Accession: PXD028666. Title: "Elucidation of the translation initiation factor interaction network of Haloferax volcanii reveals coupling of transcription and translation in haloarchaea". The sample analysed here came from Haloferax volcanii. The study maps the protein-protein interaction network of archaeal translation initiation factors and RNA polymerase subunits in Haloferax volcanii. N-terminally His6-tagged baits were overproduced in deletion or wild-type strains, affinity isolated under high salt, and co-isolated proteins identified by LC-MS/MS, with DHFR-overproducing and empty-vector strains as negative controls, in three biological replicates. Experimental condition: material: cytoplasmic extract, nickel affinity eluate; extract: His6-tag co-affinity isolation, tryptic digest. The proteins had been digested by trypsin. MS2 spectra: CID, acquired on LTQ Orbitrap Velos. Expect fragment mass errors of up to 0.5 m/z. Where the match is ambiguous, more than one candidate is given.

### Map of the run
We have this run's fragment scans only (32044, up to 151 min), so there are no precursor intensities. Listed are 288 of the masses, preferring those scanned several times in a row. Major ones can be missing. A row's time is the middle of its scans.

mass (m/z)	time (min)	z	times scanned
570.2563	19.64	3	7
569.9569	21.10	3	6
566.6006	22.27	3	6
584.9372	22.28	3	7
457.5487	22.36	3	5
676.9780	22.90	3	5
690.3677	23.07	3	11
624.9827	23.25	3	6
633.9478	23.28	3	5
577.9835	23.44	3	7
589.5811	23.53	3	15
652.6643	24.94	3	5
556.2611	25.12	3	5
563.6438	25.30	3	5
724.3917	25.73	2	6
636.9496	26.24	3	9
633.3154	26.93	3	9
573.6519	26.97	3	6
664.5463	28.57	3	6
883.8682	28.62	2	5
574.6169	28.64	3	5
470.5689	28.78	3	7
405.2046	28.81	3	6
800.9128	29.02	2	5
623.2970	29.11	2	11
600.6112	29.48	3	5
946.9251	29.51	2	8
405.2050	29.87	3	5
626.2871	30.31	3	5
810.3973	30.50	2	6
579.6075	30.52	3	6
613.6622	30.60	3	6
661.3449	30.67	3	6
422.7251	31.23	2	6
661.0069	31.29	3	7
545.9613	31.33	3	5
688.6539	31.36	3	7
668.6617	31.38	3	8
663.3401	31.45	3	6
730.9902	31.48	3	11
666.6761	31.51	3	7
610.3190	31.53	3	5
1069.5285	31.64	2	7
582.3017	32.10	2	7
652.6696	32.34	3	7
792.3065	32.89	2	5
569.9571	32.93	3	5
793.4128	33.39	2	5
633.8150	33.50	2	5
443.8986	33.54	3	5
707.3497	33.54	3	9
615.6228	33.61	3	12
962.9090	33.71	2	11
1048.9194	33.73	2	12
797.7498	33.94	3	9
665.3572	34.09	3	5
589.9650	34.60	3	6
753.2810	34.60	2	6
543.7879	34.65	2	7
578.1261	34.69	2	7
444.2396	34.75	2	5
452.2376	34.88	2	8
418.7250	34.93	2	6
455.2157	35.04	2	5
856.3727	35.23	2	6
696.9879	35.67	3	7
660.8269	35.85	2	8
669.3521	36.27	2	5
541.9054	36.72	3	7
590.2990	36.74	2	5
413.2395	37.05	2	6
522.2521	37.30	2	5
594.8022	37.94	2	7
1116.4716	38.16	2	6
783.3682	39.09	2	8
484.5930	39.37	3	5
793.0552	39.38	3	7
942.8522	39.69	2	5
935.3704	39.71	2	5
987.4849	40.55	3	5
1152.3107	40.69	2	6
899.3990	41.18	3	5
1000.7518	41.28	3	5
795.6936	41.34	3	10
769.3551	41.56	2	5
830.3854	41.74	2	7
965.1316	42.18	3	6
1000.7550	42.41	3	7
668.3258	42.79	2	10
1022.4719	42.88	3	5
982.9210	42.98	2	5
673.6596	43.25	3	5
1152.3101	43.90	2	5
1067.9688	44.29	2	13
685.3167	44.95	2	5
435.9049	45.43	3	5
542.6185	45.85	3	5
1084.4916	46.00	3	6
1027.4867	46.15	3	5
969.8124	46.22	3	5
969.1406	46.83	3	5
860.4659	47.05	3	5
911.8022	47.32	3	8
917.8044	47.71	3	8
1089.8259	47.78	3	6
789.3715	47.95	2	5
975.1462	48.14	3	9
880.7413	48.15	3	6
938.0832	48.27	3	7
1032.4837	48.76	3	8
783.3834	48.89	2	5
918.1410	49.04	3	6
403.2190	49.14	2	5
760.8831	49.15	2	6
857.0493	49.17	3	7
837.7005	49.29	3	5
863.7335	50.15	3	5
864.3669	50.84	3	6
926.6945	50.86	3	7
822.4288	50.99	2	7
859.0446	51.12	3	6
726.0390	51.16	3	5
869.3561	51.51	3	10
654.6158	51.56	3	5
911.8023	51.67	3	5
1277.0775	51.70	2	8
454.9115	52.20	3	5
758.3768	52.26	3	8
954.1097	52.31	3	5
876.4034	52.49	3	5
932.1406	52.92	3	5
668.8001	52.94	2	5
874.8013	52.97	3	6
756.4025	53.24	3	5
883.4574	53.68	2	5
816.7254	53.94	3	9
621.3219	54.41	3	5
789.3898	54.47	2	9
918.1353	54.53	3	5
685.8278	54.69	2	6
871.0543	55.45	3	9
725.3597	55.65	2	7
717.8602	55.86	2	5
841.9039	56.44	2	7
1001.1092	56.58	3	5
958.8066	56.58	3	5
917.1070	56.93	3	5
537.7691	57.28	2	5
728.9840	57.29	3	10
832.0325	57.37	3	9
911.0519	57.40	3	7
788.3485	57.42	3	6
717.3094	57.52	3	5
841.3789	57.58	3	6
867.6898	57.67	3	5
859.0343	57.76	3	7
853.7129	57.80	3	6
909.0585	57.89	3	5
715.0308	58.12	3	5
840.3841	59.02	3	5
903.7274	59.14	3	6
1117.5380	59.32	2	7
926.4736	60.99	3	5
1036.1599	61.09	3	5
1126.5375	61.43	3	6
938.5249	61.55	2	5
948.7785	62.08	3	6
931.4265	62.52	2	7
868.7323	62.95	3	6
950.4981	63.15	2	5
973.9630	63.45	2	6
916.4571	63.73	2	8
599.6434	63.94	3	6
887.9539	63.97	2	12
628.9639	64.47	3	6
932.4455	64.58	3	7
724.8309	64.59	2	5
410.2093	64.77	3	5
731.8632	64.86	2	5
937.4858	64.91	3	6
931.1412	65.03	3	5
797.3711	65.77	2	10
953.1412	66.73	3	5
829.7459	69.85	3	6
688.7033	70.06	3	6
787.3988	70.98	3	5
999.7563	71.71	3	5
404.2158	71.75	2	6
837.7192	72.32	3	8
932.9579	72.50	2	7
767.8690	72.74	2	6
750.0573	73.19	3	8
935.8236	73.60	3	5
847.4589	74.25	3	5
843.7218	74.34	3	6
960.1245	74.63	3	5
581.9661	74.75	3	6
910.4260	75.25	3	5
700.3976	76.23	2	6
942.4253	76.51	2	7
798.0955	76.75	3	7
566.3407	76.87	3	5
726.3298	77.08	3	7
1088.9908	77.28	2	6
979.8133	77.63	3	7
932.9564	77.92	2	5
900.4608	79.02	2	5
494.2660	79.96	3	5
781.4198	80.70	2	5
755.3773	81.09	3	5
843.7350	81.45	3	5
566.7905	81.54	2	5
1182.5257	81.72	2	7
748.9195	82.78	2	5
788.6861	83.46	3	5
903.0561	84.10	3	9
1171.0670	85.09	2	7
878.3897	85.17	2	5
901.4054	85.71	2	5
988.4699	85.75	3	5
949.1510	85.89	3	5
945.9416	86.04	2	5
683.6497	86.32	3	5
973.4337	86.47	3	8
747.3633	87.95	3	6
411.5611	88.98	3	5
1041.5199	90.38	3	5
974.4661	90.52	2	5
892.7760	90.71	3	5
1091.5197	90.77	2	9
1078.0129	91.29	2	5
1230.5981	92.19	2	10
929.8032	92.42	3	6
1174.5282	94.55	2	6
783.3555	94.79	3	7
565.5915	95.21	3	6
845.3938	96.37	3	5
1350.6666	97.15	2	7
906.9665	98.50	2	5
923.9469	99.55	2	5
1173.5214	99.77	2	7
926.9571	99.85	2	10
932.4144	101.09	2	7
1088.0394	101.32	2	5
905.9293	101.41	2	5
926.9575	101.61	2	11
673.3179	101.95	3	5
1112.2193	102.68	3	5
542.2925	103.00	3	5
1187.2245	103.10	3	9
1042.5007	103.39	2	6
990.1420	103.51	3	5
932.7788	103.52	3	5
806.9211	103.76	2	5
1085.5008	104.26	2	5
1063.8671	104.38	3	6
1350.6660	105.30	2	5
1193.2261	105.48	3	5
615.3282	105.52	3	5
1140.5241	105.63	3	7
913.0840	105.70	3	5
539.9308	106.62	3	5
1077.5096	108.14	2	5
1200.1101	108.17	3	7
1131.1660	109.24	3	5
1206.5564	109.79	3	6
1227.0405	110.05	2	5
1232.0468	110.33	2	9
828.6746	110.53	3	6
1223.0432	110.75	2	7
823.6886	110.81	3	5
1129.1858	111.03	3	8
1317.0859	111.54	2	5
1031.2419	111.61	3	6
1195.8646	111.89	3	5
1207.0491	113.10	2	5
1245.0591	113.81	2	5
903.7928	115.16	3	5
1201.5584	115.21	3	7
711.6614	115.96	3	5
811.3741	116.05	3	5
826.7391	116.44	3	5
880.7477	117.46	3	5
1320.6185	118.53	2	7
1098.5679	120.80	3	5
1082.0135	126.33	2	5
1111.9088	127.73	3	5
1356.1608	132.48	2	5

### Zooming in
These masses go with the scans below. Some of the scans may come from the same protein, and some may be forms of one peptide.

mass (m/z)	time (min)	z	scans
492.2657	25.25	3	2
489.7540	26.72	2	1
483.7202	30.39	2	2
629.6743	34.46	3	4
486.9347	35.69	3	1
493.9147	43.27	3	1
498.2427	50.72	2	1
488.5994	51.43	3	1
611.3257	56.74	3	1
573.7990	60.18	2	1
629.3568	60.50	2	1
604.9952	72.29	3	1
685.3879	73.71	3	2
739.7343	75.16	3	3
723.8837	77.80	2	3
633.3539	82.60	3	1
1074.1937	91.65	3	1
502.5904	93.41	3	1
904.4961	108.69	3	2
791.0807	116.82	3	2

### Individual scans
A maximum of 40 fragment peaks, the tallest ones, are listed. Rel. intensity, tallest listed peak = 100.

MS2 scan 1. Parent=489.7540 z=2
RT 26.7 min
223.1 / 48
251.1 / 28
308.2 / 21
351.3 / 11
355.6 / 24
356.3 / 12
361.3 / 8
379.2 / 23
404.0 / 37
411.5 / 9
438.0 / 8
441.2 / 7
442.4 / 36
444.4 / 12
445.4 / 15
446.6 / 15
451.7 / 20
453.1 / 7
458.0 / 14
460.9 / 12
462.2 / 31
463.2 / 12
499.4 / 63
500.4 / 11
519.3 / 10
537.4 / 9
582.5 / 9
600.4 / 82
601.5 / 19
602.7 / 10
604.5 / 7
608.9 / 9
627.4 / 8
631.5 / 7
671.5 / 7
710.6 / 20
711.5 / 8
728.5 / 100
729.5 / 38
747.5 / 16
Ions assigned: y4 (442.4), y5 +G (499.4), y6 +T (600.4), y7 +A (671.5), y8 +G (728.5), b2 +SY (251.1), b3 +G (308.2), b4 +A (379.2), b6 +TG (537.4), b4-18 (361.3), b5-18 (462.2), b6-18 (519.3), a2 (223.1), a4 (351.3), b5-18 iso1 (463.2), y5 iso1 (500.4), y6 iso1 (601.5), y8 iso1 (729.5)
Proposed peptides:
  SYGATGPVAR | 0.99

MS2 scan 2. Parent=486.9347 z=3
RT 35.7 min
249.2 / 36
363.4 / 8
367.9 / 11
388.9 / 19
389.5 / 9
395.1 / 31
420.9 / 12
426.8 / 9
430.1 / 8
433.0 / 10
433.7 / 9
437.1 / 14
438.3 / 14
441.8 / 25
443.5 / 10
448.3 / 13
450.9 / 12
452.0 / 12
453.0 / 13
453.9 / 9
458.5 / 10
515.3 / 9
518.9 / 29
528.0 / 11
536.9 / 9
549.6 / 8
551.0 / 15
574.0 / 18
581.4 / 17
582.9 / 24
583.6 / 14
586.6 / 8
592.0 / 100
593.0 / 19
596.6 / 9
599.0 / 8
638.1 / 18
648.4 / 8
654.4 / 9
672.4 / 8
Ions assigned: y3 +MGR (363.4), y6 +AHT (672.4), y8^2 +PI (441.8), y10^2 +AT (528.0), y11^2 +K (592.0), y11^3 (395.1), y12^2 +I (648.4), b8^2 (430.1), a2 (249.2)
Proposed peptides:
  YIKATPIAHTMGR | 0.99

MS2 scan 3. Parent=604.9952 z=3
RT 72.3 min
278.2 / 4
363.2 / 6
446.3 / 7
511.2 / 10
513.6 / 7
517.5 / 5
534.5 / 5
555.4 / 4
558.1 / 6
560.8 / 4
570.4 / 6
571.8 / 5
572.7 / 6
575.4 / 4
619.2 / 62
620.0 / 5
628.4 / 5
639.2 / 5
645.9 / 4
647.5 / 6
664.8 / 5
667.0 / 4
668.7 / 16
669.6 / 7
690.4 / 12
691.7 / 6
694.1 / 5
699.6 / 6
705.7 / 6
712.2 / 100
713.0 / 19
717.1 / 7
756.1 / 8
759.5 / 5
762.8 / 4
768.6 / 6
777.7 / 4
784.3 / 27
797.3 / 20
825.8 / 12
Ions assigned: y10^2 (570.4), y11^2 +P (619.2), y12^2 +V (668.7), y13^2 +S (712.2), y14^2 +I (768.6), y15^2 +G (797.3), y16^2 +G (825.8), b3 +YGG (278.2), b8-18 (784.3)
Proposed peptides:
  YGGISVPQAVDVAPQRR | 0.99

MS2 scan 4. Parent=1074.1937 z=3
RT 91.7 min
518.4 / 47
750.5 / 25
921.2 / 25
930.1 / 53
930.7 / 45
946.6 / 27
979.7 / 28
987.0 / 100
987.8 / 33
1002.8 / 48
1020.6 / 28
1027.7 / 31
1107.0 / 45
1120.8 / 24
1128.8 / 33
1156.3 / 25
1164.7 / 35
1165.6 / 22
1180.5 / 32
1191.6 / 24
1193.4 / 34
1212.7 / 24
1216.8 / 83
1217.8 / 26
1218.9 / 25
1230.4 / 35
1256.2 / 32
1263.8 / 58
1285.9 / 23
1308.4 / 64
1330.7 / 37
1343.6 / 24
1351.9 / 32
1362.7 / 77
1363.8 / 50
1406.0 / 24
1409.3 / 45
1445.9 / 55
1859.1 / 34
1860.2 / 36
Ions assigned: y4 (518.4), y9 (1020.6), y11 +PV (1216.8), y12 +N (1330.7), y13 +D (1445.9), y17 (1859.1), y17^2 (930.1), y18^2 +V (979.7), y27^3 (987.0), b6 (750.5), b10 (1164.7), b11 +V (1263.8), b12 +V (1362.7), y17-18^2 (921.2), b10 iso1 (1165.6), y11 iso1 (1217.8), b12 iso1 (1363.8), y17 iso1 (1860.2)
Proposed peptides:
  FDDRTDEVSVVVPTSKDNPVSQSAEPVFR | 0.90

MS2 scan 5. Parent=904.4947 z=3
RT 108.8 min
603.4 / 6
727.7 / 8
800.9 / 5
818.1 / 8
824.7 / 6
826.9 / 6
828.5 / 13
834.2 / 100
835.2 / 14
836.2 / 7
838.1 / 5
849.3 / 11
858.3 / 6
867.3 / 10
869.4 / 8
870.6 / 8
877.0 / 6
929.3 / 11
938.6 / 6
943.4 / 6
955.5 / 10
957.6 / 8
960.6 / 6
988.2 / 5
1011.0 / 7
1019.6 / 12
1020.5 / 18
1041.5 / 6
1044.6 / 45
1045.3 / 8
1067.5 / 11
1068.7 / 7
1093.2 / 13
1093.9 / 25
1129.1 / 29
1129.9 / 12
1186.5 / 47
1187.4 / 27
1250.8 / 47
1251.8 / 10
Ions assigned: y7 (824.7), y8 +N (938.6), y14^2 (849.3), y16^2 +IV (955.5), y17^2 +E (1019.6), y18^2 +F (1093.2), y19^2 +A (1129.1), y20^2 +D (1186.5), y21^3 +K (834.2), y22^3 +V (867.3)
Proposed peptides:
  IVKDAFEIVNERTEENPVQVLIR | 0.99

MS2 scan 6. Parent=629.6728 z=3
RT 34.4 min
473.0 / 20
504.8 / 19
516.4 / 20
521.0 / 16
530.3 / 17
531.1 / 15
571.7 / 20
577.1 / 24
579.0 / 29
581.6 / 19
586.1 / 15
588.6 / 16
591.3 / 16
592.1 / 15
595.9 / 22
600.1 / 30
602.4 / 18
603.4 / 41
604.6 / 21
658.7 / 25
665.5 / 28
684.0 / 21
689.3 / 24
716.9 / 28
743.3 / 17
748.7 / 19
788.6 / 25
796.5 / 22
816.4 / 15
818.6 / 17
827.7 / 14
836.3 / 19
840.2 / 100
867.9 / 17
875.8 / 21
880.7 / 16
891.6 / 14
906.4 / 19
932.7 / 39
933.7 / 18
Ions assigned: y4 (516.4), y5 +S (603.4), y8 +SEI (932.7), y13^2 (796.5), y14^2 +S (840.2), y15^2 +A (875.8), b13^2 (743.3), y8 iso1 (933.7)
Proposed peptides:
  HASKQFQKSEISIVER | 0.99

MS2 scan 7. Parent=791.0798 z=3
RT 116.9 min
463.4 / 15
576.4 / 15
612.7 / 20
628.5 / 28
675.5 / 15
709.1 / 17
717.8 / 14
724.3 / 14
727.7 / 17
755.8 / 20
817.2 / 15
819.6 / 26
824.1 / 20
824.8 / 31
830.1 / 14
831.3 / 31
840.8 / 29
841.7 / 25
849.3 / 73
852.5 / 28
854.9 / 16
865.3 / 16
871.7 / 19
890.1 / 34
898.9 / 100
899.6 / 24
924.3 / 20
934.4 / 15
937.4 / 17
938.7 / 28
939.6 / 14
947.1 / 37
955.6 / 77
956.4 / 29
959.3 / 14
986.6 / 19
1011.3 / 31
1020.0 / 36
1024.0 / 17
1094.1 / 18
Compared with scan 5, this peptide measures about 340.24 Da lighter. The peaks in common include that scan's y7, y8, y14^2 and y17^2.
Ions assigned: y5 (628.5), y7 +PV (824.8), y8 +N (938.7), y14^2 (849.3), y15^2 +V (898.9), y17^2 +EI (1020.0), b4 (463.4), b5 +I (576.4), b6 +V (675.5), y6 or y12^2 (727.7), y8 iso1 (939.6)
Proposed peptides:
  DAFEIVNERTEENPVQVLIR | 0.90

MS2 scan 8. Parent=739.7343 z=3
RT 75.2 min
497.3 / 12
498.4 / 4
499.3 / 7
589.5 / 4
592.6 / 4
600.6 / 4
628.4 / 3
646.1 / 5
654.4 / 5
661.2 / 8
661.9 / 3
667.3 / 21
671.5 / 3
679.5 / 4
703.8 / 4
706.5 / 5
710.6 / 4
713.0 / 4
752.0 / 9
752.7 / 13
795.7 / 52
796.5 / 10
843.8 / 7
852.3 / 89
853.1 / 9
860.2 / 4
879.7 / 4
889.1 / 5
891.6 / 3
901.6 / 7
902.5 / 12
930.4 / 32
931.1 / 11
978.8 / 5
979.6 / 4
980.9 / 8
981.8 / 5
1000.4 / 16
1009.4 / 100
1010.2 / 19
Ions assigned: y5 (499.3), y7 +AT (671.5), y9 +YG (891.6), y12^2 +AKS (589.5), y15^2 +PEV (752.0), y16^2 +S (795.7), y17^2 +L (852.3), y18^2 +V (901.6), y19^2 +G (930.4), y20^2 +T (980.9), y21^2 +G (1009.4), b7 (628.4), b18^2 (860.2), b6-18 (497.3), b6-18 iso1 (498.4)
Proposed peptides:
  TVGTGVLSPEVAKSYGATGPVAR | 0.99

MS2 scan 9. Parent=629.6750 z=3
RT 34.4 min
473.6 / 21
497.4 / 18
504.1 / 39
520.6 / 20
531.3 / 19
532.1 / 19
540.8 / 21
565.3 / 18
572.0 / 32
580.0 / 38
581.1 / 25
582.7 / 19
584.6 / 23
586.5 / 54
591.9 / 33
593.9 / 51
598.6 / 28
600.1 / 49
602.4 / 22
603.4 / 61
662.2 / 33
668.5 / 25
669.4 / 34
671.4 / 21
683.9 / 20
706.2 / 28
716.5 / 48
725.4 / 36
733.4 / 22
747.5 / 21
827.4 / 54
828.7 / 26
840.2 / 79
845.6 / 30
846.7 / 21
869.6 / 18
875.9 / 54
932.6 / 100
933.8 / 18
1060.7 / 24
The same precursor as scan 6 and at about the same time. Recurring here: that scan's y5, y8, y14^2 and y15^2.
Ions assigned: y5 (603.4), y6 +I (716.5), y7 +E (845.6), y8 +S (932.6), y9 +K (1060.7), y11^2 +FQ (668.5), y14^2 +SKQ (840.2), y15^2 +A (875.9), b7 (827.4), b10^2 +KSE (586.5), b15^3 (572.0), a6 (671.4), y7 iso1 (846.7), y8 iso1 (933.8)
Proposed peptides:
  HASKQFQKSEISIVER | 0.99

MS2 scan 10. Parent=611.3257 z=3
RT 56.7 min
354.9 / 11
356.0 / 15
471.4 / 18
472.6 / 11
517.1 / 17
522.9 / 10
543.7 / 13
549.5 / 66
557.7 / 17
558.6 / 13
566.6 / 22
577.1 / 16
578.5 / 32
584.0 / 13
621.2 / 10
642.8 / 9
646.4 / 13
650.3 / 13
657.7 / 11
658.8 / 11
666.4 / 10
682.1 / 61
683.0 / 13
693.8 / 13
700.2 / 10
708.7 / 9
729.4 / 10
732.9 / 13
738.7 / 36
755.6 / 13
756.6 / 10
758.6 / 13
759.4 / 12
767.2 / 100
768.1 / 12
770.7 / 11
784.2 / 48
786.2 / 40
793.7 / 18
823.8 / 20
Ions assigned: y4 (471.4), y10^2 (543.7), y12^2 +YI (682.1), y13^2 +I (738.7), y14^2 +G (767.2), y15^2 +L (823.8), y15^3 (549.5)
Proposed peptides:
  GELGIYIRADGTDKPAR | 0.90

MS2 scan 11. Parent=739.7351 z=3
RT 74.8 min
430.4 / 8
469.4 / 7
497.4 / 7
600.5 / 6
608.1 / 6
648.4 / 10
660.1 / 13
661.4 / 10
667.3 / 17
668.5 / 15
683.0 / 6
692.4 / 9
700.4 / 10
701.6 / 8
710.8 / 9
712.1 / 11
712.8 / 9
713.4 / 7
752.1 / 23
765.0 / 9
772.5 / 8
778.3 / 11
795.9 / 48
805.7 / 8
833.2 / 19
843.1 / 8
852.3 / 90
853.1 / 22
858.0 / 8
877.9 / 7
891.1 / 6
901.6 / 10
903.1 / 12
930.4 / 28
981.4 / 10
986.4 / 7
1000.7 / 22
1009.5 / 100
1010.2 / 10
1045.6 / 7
The same precursor as scan 8 and at about the same time. Recurring here: that scan's y15^2, y16^2, y17^2, y18^2, y19^2 and y21^2.
Ions assigned: y14^3 (469.4), y15^2 +P (752.1), y16^2 +S (795.9), y17^2 +L (852.3), y18^2 +V (901.6), y19^2 +G (930.4), y21^2 +GT (1009.5), b21^2 (986.4), y17-18^2 (843.1), b6-18 (497.4), b16-18^2 (765.0)
Proposed peptides:
  TVGTGVLSPEVAKSYGATGPVAR | 0.90

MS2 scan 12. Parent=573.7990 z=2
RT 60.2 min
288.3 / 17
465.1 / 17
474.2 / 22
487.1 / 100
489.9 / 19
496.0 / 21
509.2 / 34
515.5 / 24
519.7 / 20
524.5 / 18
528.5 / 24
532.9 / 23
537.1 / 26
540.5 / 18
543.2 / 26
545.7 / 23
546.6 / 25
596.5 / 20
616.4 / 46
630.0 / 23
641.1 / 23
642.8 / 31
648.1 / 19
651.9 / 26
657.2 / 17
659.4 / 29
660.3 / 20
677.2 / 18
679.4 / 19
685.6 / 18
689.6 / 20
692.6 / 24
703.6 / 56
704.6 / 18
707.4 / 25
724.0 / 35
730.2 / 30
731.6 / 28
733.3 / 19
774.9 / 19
Ions assigned: y2 +LR (288.3), y4 +EG (474.2), y6 +AA (616.4), y7 +S (703.6), y9^2 +TW (496.0), y10^2 +G (524.5), y7 iso1 (704.6)
Proposed peptides:
  VGTWSAAEGLR | 0.99

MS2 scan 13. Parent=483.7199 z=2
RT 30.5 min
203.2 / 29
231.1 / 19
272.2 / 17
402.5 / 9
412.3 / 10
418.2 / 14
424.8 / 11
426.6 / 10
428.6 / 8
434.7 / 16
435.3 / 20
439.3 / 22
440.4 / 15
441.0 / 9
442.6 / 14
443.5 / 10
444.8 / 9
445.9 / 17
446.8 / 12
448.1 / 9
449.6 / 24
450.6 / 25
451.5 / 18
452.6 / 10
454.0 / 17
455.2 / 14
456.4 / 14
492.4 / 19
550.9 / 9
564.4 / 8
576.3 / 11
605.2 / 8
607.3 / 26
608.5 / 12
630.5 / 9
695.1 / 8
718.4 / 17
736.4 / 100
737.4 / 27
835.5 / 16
Ions assigned: y2 +PR (272.2), y3 +Y (435.3), y4 +G (492.4), y5 +D (607.3), y6 +E (736.4), y7 +V (835.5), b2 +MV (231.1), y6-18 (718.4), a2 (203.2), y6 iso1 (737.4)
Proposed peptides:
  MVEDGYPR | 0.95

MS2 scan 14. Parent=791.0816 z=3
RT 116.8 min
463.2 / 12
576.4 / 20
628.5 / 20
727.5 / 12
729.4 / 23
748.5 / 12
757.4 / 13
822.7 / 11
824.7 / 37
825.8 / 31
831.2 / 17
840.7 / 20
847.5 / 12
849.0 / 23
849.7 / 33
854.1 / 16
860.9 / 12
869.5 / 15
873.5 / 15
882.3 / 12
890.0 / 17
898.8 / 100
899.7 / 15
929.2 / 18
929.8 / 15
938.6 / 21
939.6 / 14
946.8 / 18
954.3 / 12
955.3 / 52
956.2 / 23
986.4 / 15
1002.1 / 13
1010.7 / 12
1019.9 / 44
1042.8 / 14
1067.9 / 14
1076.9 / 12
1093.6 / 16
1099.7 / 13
The same precursor as scan 7 and at about the same time. The peaks in common include that scan's b4, b5, y5, y7, y8, y14^2, y15^2 and y17^2.
Ions assigned: y5 (628.5), y7 +PV (824.7), y8 +N (938.6), y14^2 (849.0), y15^2 +V (898.8), y16^2 +I (955.3), y17^2 +E (1019.9), y18^3 +F (729.4), b4 (463.2), b5 +I (576.4), b17^2 (986.4), b18^2 +L (1042.8), y12^2 or y6 (727.5), y8 iso1 (939.6)
Proposed peptides:
  DAFEIVNERTEENPVQVLIR | 0.99

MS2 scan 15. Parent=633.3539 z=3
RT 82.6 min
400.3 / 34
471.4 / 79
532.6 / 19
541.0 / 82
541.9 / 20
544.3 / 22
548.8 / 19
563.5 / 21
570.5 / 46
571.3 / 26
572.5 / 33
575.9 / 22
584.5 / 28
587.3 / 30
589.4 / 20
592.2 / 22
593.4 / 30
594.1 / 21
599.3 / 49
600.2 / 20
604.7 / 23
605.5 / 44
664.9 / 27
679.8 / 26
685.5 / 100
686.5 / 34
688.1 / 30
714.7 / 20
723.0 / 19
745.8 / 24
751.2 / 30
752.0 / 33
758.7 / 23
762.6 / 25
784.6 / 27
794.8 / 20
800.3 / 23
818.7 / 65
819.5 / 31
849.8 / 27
Ions assigned: y3 +PQR (400.3), y4 +A (471.4), y5 +V (570.5), y6 +D (685.5), y7 +V (784.6), y10^2 +PQA (541.0), b8 (818.7), b14^2 (714.7), y6 iso1 (686.5)
Proposed peptides:
  LKYGGISVPQAVDVAPQR | 0.90

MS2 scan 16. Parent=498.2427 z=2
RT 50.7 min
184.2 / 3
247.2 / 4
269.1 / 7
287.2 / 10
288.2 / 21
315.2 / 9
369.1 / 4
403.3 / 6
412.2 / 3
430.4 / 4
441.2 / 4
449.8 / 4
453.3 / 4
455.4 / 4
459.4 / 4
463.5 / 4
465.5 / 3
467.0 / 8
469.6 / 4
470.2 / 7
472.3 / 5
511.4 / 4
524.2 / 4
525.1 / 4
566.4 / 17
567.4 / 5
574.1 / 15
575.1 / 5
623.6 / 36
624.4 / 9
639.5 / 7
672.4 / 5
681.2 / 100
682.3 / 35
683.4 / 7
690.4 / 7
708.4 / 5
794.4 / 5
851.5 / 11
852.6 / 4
Ions assigned: y2 +LR (288.2), y3 +D (403.3), y4 +Y (566.4), y5 +D (681.2), y6 +I (794.4), y7 +G (851.5), b4 (315.2), b5 +D (430.4), b7 +YD (708.4), b3-18 (184.2), b5-18 (412.2), b7-18 (690.4), a4 (287.2), y4 iso1 (567.4), y5 iso1 (682.3), y7 iso1 (852.6)
Proposed peptides:
  GSGIDYDLR | 0.99

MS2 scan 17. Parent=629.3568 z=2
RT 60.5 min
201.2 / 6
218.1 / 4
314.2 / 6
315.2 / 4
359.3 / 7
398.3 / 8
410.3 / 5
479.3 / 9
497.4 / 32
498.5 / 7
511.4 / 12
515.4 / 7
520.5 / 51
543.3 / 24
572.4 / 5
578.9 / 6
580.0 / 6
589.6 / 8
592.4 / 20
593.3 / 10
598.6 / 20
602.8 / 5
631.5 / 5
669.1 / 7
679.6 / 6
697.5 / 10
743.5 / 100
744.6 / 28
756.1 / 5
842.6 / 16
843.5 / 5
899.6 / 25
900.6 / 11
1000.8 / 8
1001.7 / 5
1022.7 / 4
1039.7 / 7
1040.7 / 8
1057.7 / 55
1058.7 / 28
Ions assigned: y2 +AK (218.1), y5 +PEV (543.3), y7 +LS (743.5), y8 +V (842.6), y9 +G (899.6), y10 +T (1000.8), y11 +G (1057.7), y12^2 +V (578.9), b4 (359.3), b6 +GV (515.4), b11 (1040.7), y11-18 (1039.7), y11-18^2 (520.5), b5-18 (398.3), b6-18 (497.4), b8-18 (697.5), b11-18 (1022.7), b6-18 iso1 (498.5), y7 iso1 (744.6), y8 iso1 (843.5), y9 iso1 (900.6), y10 iso1 (1001.7), y11 iso1 (1058.7)
Proposed peptides:
  TVGTGVLSPEVAK | 0.99

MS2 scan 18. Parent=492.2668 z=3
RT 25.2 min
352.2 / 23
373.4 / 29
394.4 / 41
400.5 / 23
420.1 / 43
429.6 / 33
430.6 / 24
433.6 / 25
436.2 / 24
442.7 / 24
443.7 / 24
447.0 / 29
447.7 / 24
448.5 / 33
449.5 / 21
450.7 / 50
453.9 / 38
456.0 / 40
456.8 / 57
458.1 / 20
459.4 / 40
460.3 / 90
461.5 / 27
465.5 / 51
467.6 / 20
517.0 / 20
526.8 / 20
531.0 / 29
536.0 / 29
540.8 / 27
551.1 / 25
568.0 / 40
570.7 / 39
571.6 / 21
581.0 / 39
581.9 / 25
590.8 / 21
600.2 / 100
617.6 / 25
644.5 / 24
Ions assigned: y10^2 (536.0), b7^2 (394.4), b8^2 +A (429.6)
Proposed peptides:
  YIKATPIAHTM(+15.99)GR | 0.80

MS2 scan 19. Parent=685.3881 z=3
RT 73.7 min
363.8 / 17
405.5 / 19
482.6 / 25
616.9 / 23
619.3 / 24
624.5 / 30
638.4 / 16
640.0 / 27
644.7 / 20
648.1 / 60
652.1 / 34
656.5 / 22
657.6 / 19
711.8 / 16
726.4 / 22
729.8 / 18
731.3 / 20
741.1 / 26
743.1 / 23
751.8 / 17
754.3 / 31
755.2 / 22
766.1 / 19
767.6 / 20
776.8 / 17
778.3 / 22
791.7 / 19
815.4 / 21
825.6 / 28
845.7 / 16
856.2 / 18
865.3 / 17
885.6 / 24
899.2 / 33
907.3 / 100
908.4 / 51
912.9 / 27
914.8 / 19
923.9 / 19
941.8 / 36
Compared with scan 3, this peptide measures about 241.18 Da heavier. Shared peaks include that scan's y11^2, y13^2 and y16^2.
Ions assigned: y6 (726.4), y6^2 (363.8), y11^2 (619.3), y13^2 +SV (711.8), y16^2 +GGI (825.6), y17^2 +Y (907.3), y18^3 +K (648.1), b15-18^2 (741.1)
Proposed peptides:
  LKYGGISVPQAVDVAPQRR | 0.65

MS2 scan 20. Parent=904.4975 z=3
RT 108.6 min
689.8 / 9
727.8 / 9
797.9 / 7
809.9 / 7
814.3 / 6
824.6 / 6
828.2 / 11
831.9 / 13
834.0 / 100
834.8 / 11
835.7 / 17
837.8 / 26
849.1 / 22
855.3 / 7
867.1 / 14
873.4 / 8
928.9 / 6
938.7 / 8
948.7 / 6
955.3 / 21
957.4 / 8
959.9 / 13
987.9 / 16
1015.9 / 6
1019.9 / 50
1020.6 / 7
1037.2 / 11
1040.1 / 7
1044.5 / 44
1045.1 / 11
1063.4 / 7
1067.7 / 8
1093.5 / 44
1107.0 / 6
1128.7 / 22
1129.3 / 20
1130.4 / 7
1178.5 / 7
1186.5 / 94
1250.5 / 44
The same precursor as scan 5 and at about the same time. The peaks in common include that scan's y14^2, y16^2, y17^2, y18^2, y19^2, y20^2, y21^3 and y22^3.
Ions assigned: y7 (824.6), y8 +N (938.7), y9 +E (1067.7), y14^2 (849.1), y16^2 +IV (955.3), y17^2 +E (1019.9), y18^2 +F (1093.5), y19^2 +A (1128.7), y20^2 +D (1186.5), y21^2 +K (1250.5), y21^3 (834.0), y22^3 +V (867.1), b19^2 (1107.0), y12^2 or y6 (727.8)
Proposed peptides:
  IVKDAFEIVNERTEENPVQVLIR | 0.99

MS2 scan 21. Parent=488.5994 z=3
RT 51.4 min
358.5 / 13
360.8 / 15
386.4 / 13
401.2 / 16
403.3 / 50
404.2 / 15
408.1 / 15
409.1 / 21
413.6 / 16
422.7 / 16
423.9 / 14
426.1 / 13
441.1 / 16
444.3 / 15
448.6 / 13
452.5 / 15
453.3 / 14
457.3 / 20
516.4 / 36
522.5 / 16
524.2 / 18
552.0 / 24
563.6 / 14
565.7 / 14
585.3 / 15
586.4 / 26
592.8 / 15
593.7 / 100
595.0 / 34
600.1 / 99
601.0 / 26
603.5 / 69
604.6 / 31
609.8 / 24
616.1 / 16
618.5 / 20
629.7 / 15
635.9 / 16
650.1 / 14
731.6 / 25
Ions assigned: y3 +VER (403.3), y4 +I (516.4), y5 +S (603.5), y10^2 (595.0), y5 iso1 (604.6)
Proposed peptides:
  QFQKSEISIVER | 0.99

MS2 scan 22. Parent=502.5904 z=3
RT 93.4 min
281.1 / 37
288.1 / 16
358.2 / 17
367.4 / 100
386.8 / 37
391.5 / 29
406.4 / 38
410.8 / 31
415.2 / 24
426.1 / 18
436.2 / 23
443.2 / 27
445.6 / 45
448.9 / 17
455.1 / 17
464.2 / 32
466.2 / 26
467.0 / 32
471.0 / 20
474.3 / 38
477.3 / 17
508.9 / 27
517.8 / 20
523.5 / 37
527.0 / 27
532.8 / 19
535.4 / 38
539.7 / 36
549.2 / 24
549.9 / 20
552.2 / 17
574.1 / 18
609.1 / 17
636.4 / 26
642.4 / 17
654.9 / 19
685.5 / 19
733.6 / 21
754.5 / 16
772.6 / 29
Ions assigned: y4 (436.2), y5 +S (523.5), y6 +L (636.4), y7 +P (733.6), y7^2 (367.4), y8^2 +S (410.8), y10^2 +YL (549.2), b6 (685.5), b7 +S (772.6), b7^2 (386.8), b10^2 +PLS (535.4)
Proposed peptides:
  HGVDYLSPLSGFGR selected as M+1 | 0.99

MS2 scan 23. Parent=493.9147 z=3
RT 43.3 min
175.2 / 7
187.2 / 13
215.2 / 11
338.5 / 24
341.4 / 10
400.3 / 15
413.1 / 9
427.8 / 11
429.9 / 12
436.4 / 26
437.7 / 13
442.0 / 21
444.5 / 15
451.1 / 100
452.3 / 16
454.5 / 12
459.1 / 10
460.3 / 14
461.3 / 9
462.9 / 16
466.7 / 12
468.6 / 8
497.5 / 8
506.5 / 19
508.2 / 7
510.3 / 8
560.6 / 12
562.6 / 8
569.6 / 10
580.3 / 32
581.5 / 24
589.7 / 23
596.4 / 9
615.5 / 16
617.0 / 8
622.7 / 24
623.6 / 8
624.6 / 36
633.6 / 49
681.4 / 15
Ions assigned: y1 +R (175.2), y4 +EIY (580.3), y5 +T (681.4), y5^2 (341.4), y9^2 (569.6), y10^2 +K (633.6), b2 +TL (215.2), b7^2 (400.3), a2 (187.2), y3 or b8^2 (451.1)
Proposed peptides:
  TLKPDEDTEIYR | 0.99

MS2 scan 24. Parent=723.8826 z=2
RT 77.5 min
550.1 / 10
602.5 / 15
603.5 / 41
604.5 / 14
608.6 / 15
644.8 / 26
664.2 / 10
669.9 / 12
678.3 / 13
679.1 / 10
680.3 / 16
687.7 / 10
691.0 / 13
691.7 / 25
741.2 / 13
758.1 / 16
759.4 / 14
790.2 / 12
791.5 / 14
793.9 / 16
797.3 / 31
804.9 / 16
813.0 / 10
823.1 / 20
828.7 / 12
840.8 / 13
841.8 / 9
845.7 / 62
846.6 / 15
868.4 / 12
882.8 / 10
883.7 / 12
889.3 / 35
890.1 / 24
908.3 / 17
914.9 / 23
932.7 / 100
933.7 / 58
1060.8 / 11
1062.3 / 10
Compared with scan 9, this peptide measures about 440.25 Da lighter. The peaks in common include scan 9's y5, y7, y8 and y9.
Ions assigned: y5 (603.5), y7 +EI (845.7), y8 +S (932.7), y9 +K (1060.8), b5 (602.5), y5 iso1 (604.5), y7 iso1 (846.6), y8 iso1 (933.7)
Proposed peptides:
  (-17.03)-QFQKSEISIVER | 0.90

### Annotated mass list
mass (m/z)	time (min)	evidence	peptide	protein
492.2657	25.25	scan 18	YIKATPIAHTM(+15.99)GR (uncertain)	rps7, if the peptide is right
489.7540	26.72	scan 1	SYGATGPVAR	nuoCD
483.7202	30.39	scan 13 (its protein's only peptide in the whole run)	MVEDGYPR	Alpha hydrolase (A0A8T5C5L4) (rests on one peptide)
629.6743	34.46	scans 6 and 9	HASKQFQKSEISIVER	rps7
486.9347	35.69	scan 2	YIKATPIAHTMGR	rps7
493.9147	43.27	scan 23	TLKPDEDTEIYR	nuoCD
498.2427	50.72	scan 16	GSGIDYDLR	nuoCD
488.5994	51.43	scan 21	QFQKSEISIVER	rps7
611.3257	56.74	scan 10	GELGIYIRADGTDKPAR	nuoCD
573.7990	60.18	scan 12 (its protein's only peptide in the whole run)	VGTWSAAEGLR	M42 family peptidase (A0A8T5CAP7) (rests on one peptide)
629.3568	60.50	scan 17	TVGTGVLSPEVAK	nuoCD
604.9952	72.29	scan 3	YGGISVPQAVDVAPQRR	rps7
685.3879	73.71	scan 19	LKYGGISVPQAVDVAPQRR (uncertain)	rps7, if the peptide is right
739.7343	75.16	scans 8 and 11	TVGTGVLSPEVAKSYGATGPVAR	nuoCD
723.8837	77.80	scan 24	(-17.03)-QFQKSEISIVER	rps7
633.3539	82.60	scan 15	LKYGGISVPQAVDVAPQR	rps7
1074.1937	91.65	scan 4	FDDRTDEVSVVVPTSKDNPVSQSAEPVFR	nuoCD
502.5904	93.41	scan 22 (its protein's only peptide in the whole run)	HGVDYLSPLSGFGR selected as M+1	Alpha hydrolase (A0A8T5C5L4) (rests on one peptide)
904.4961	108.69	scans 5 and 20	IVKDAFEIVNERTEENPVQVLIR	rps7
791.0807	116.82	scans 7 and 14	DAFEIVNERTEENPVQVLIR	rps7

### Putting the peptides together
- Scans 1, 4, 8, 10, 11, 16, 17 and 23: 7 peptides of NADH-quinone oxidoreductase subunit C/D (nuoCD, D4GVF7). These scans cover residues 88-116, 385-416, 481-492 and 499-515 of its 557 residues.
- Scans 2, 3, 5, 6, 7, 9, 14, 15, 20, 21 and 24: 7 peptides of Small ribosomal subunit protein uS7 (rps7, A0A8T5C136). These scans cover residues 43-71, 92-114 and 128-146 of its 204 residues. Scans 18 and 19 may belong here too.
- Scans 13 and 22: 2 peptides of Alpha hydrolase (JK351_12865, A0A8T5C5L4). These scans cover residues 70-77 and 124-137 of its 196 residues.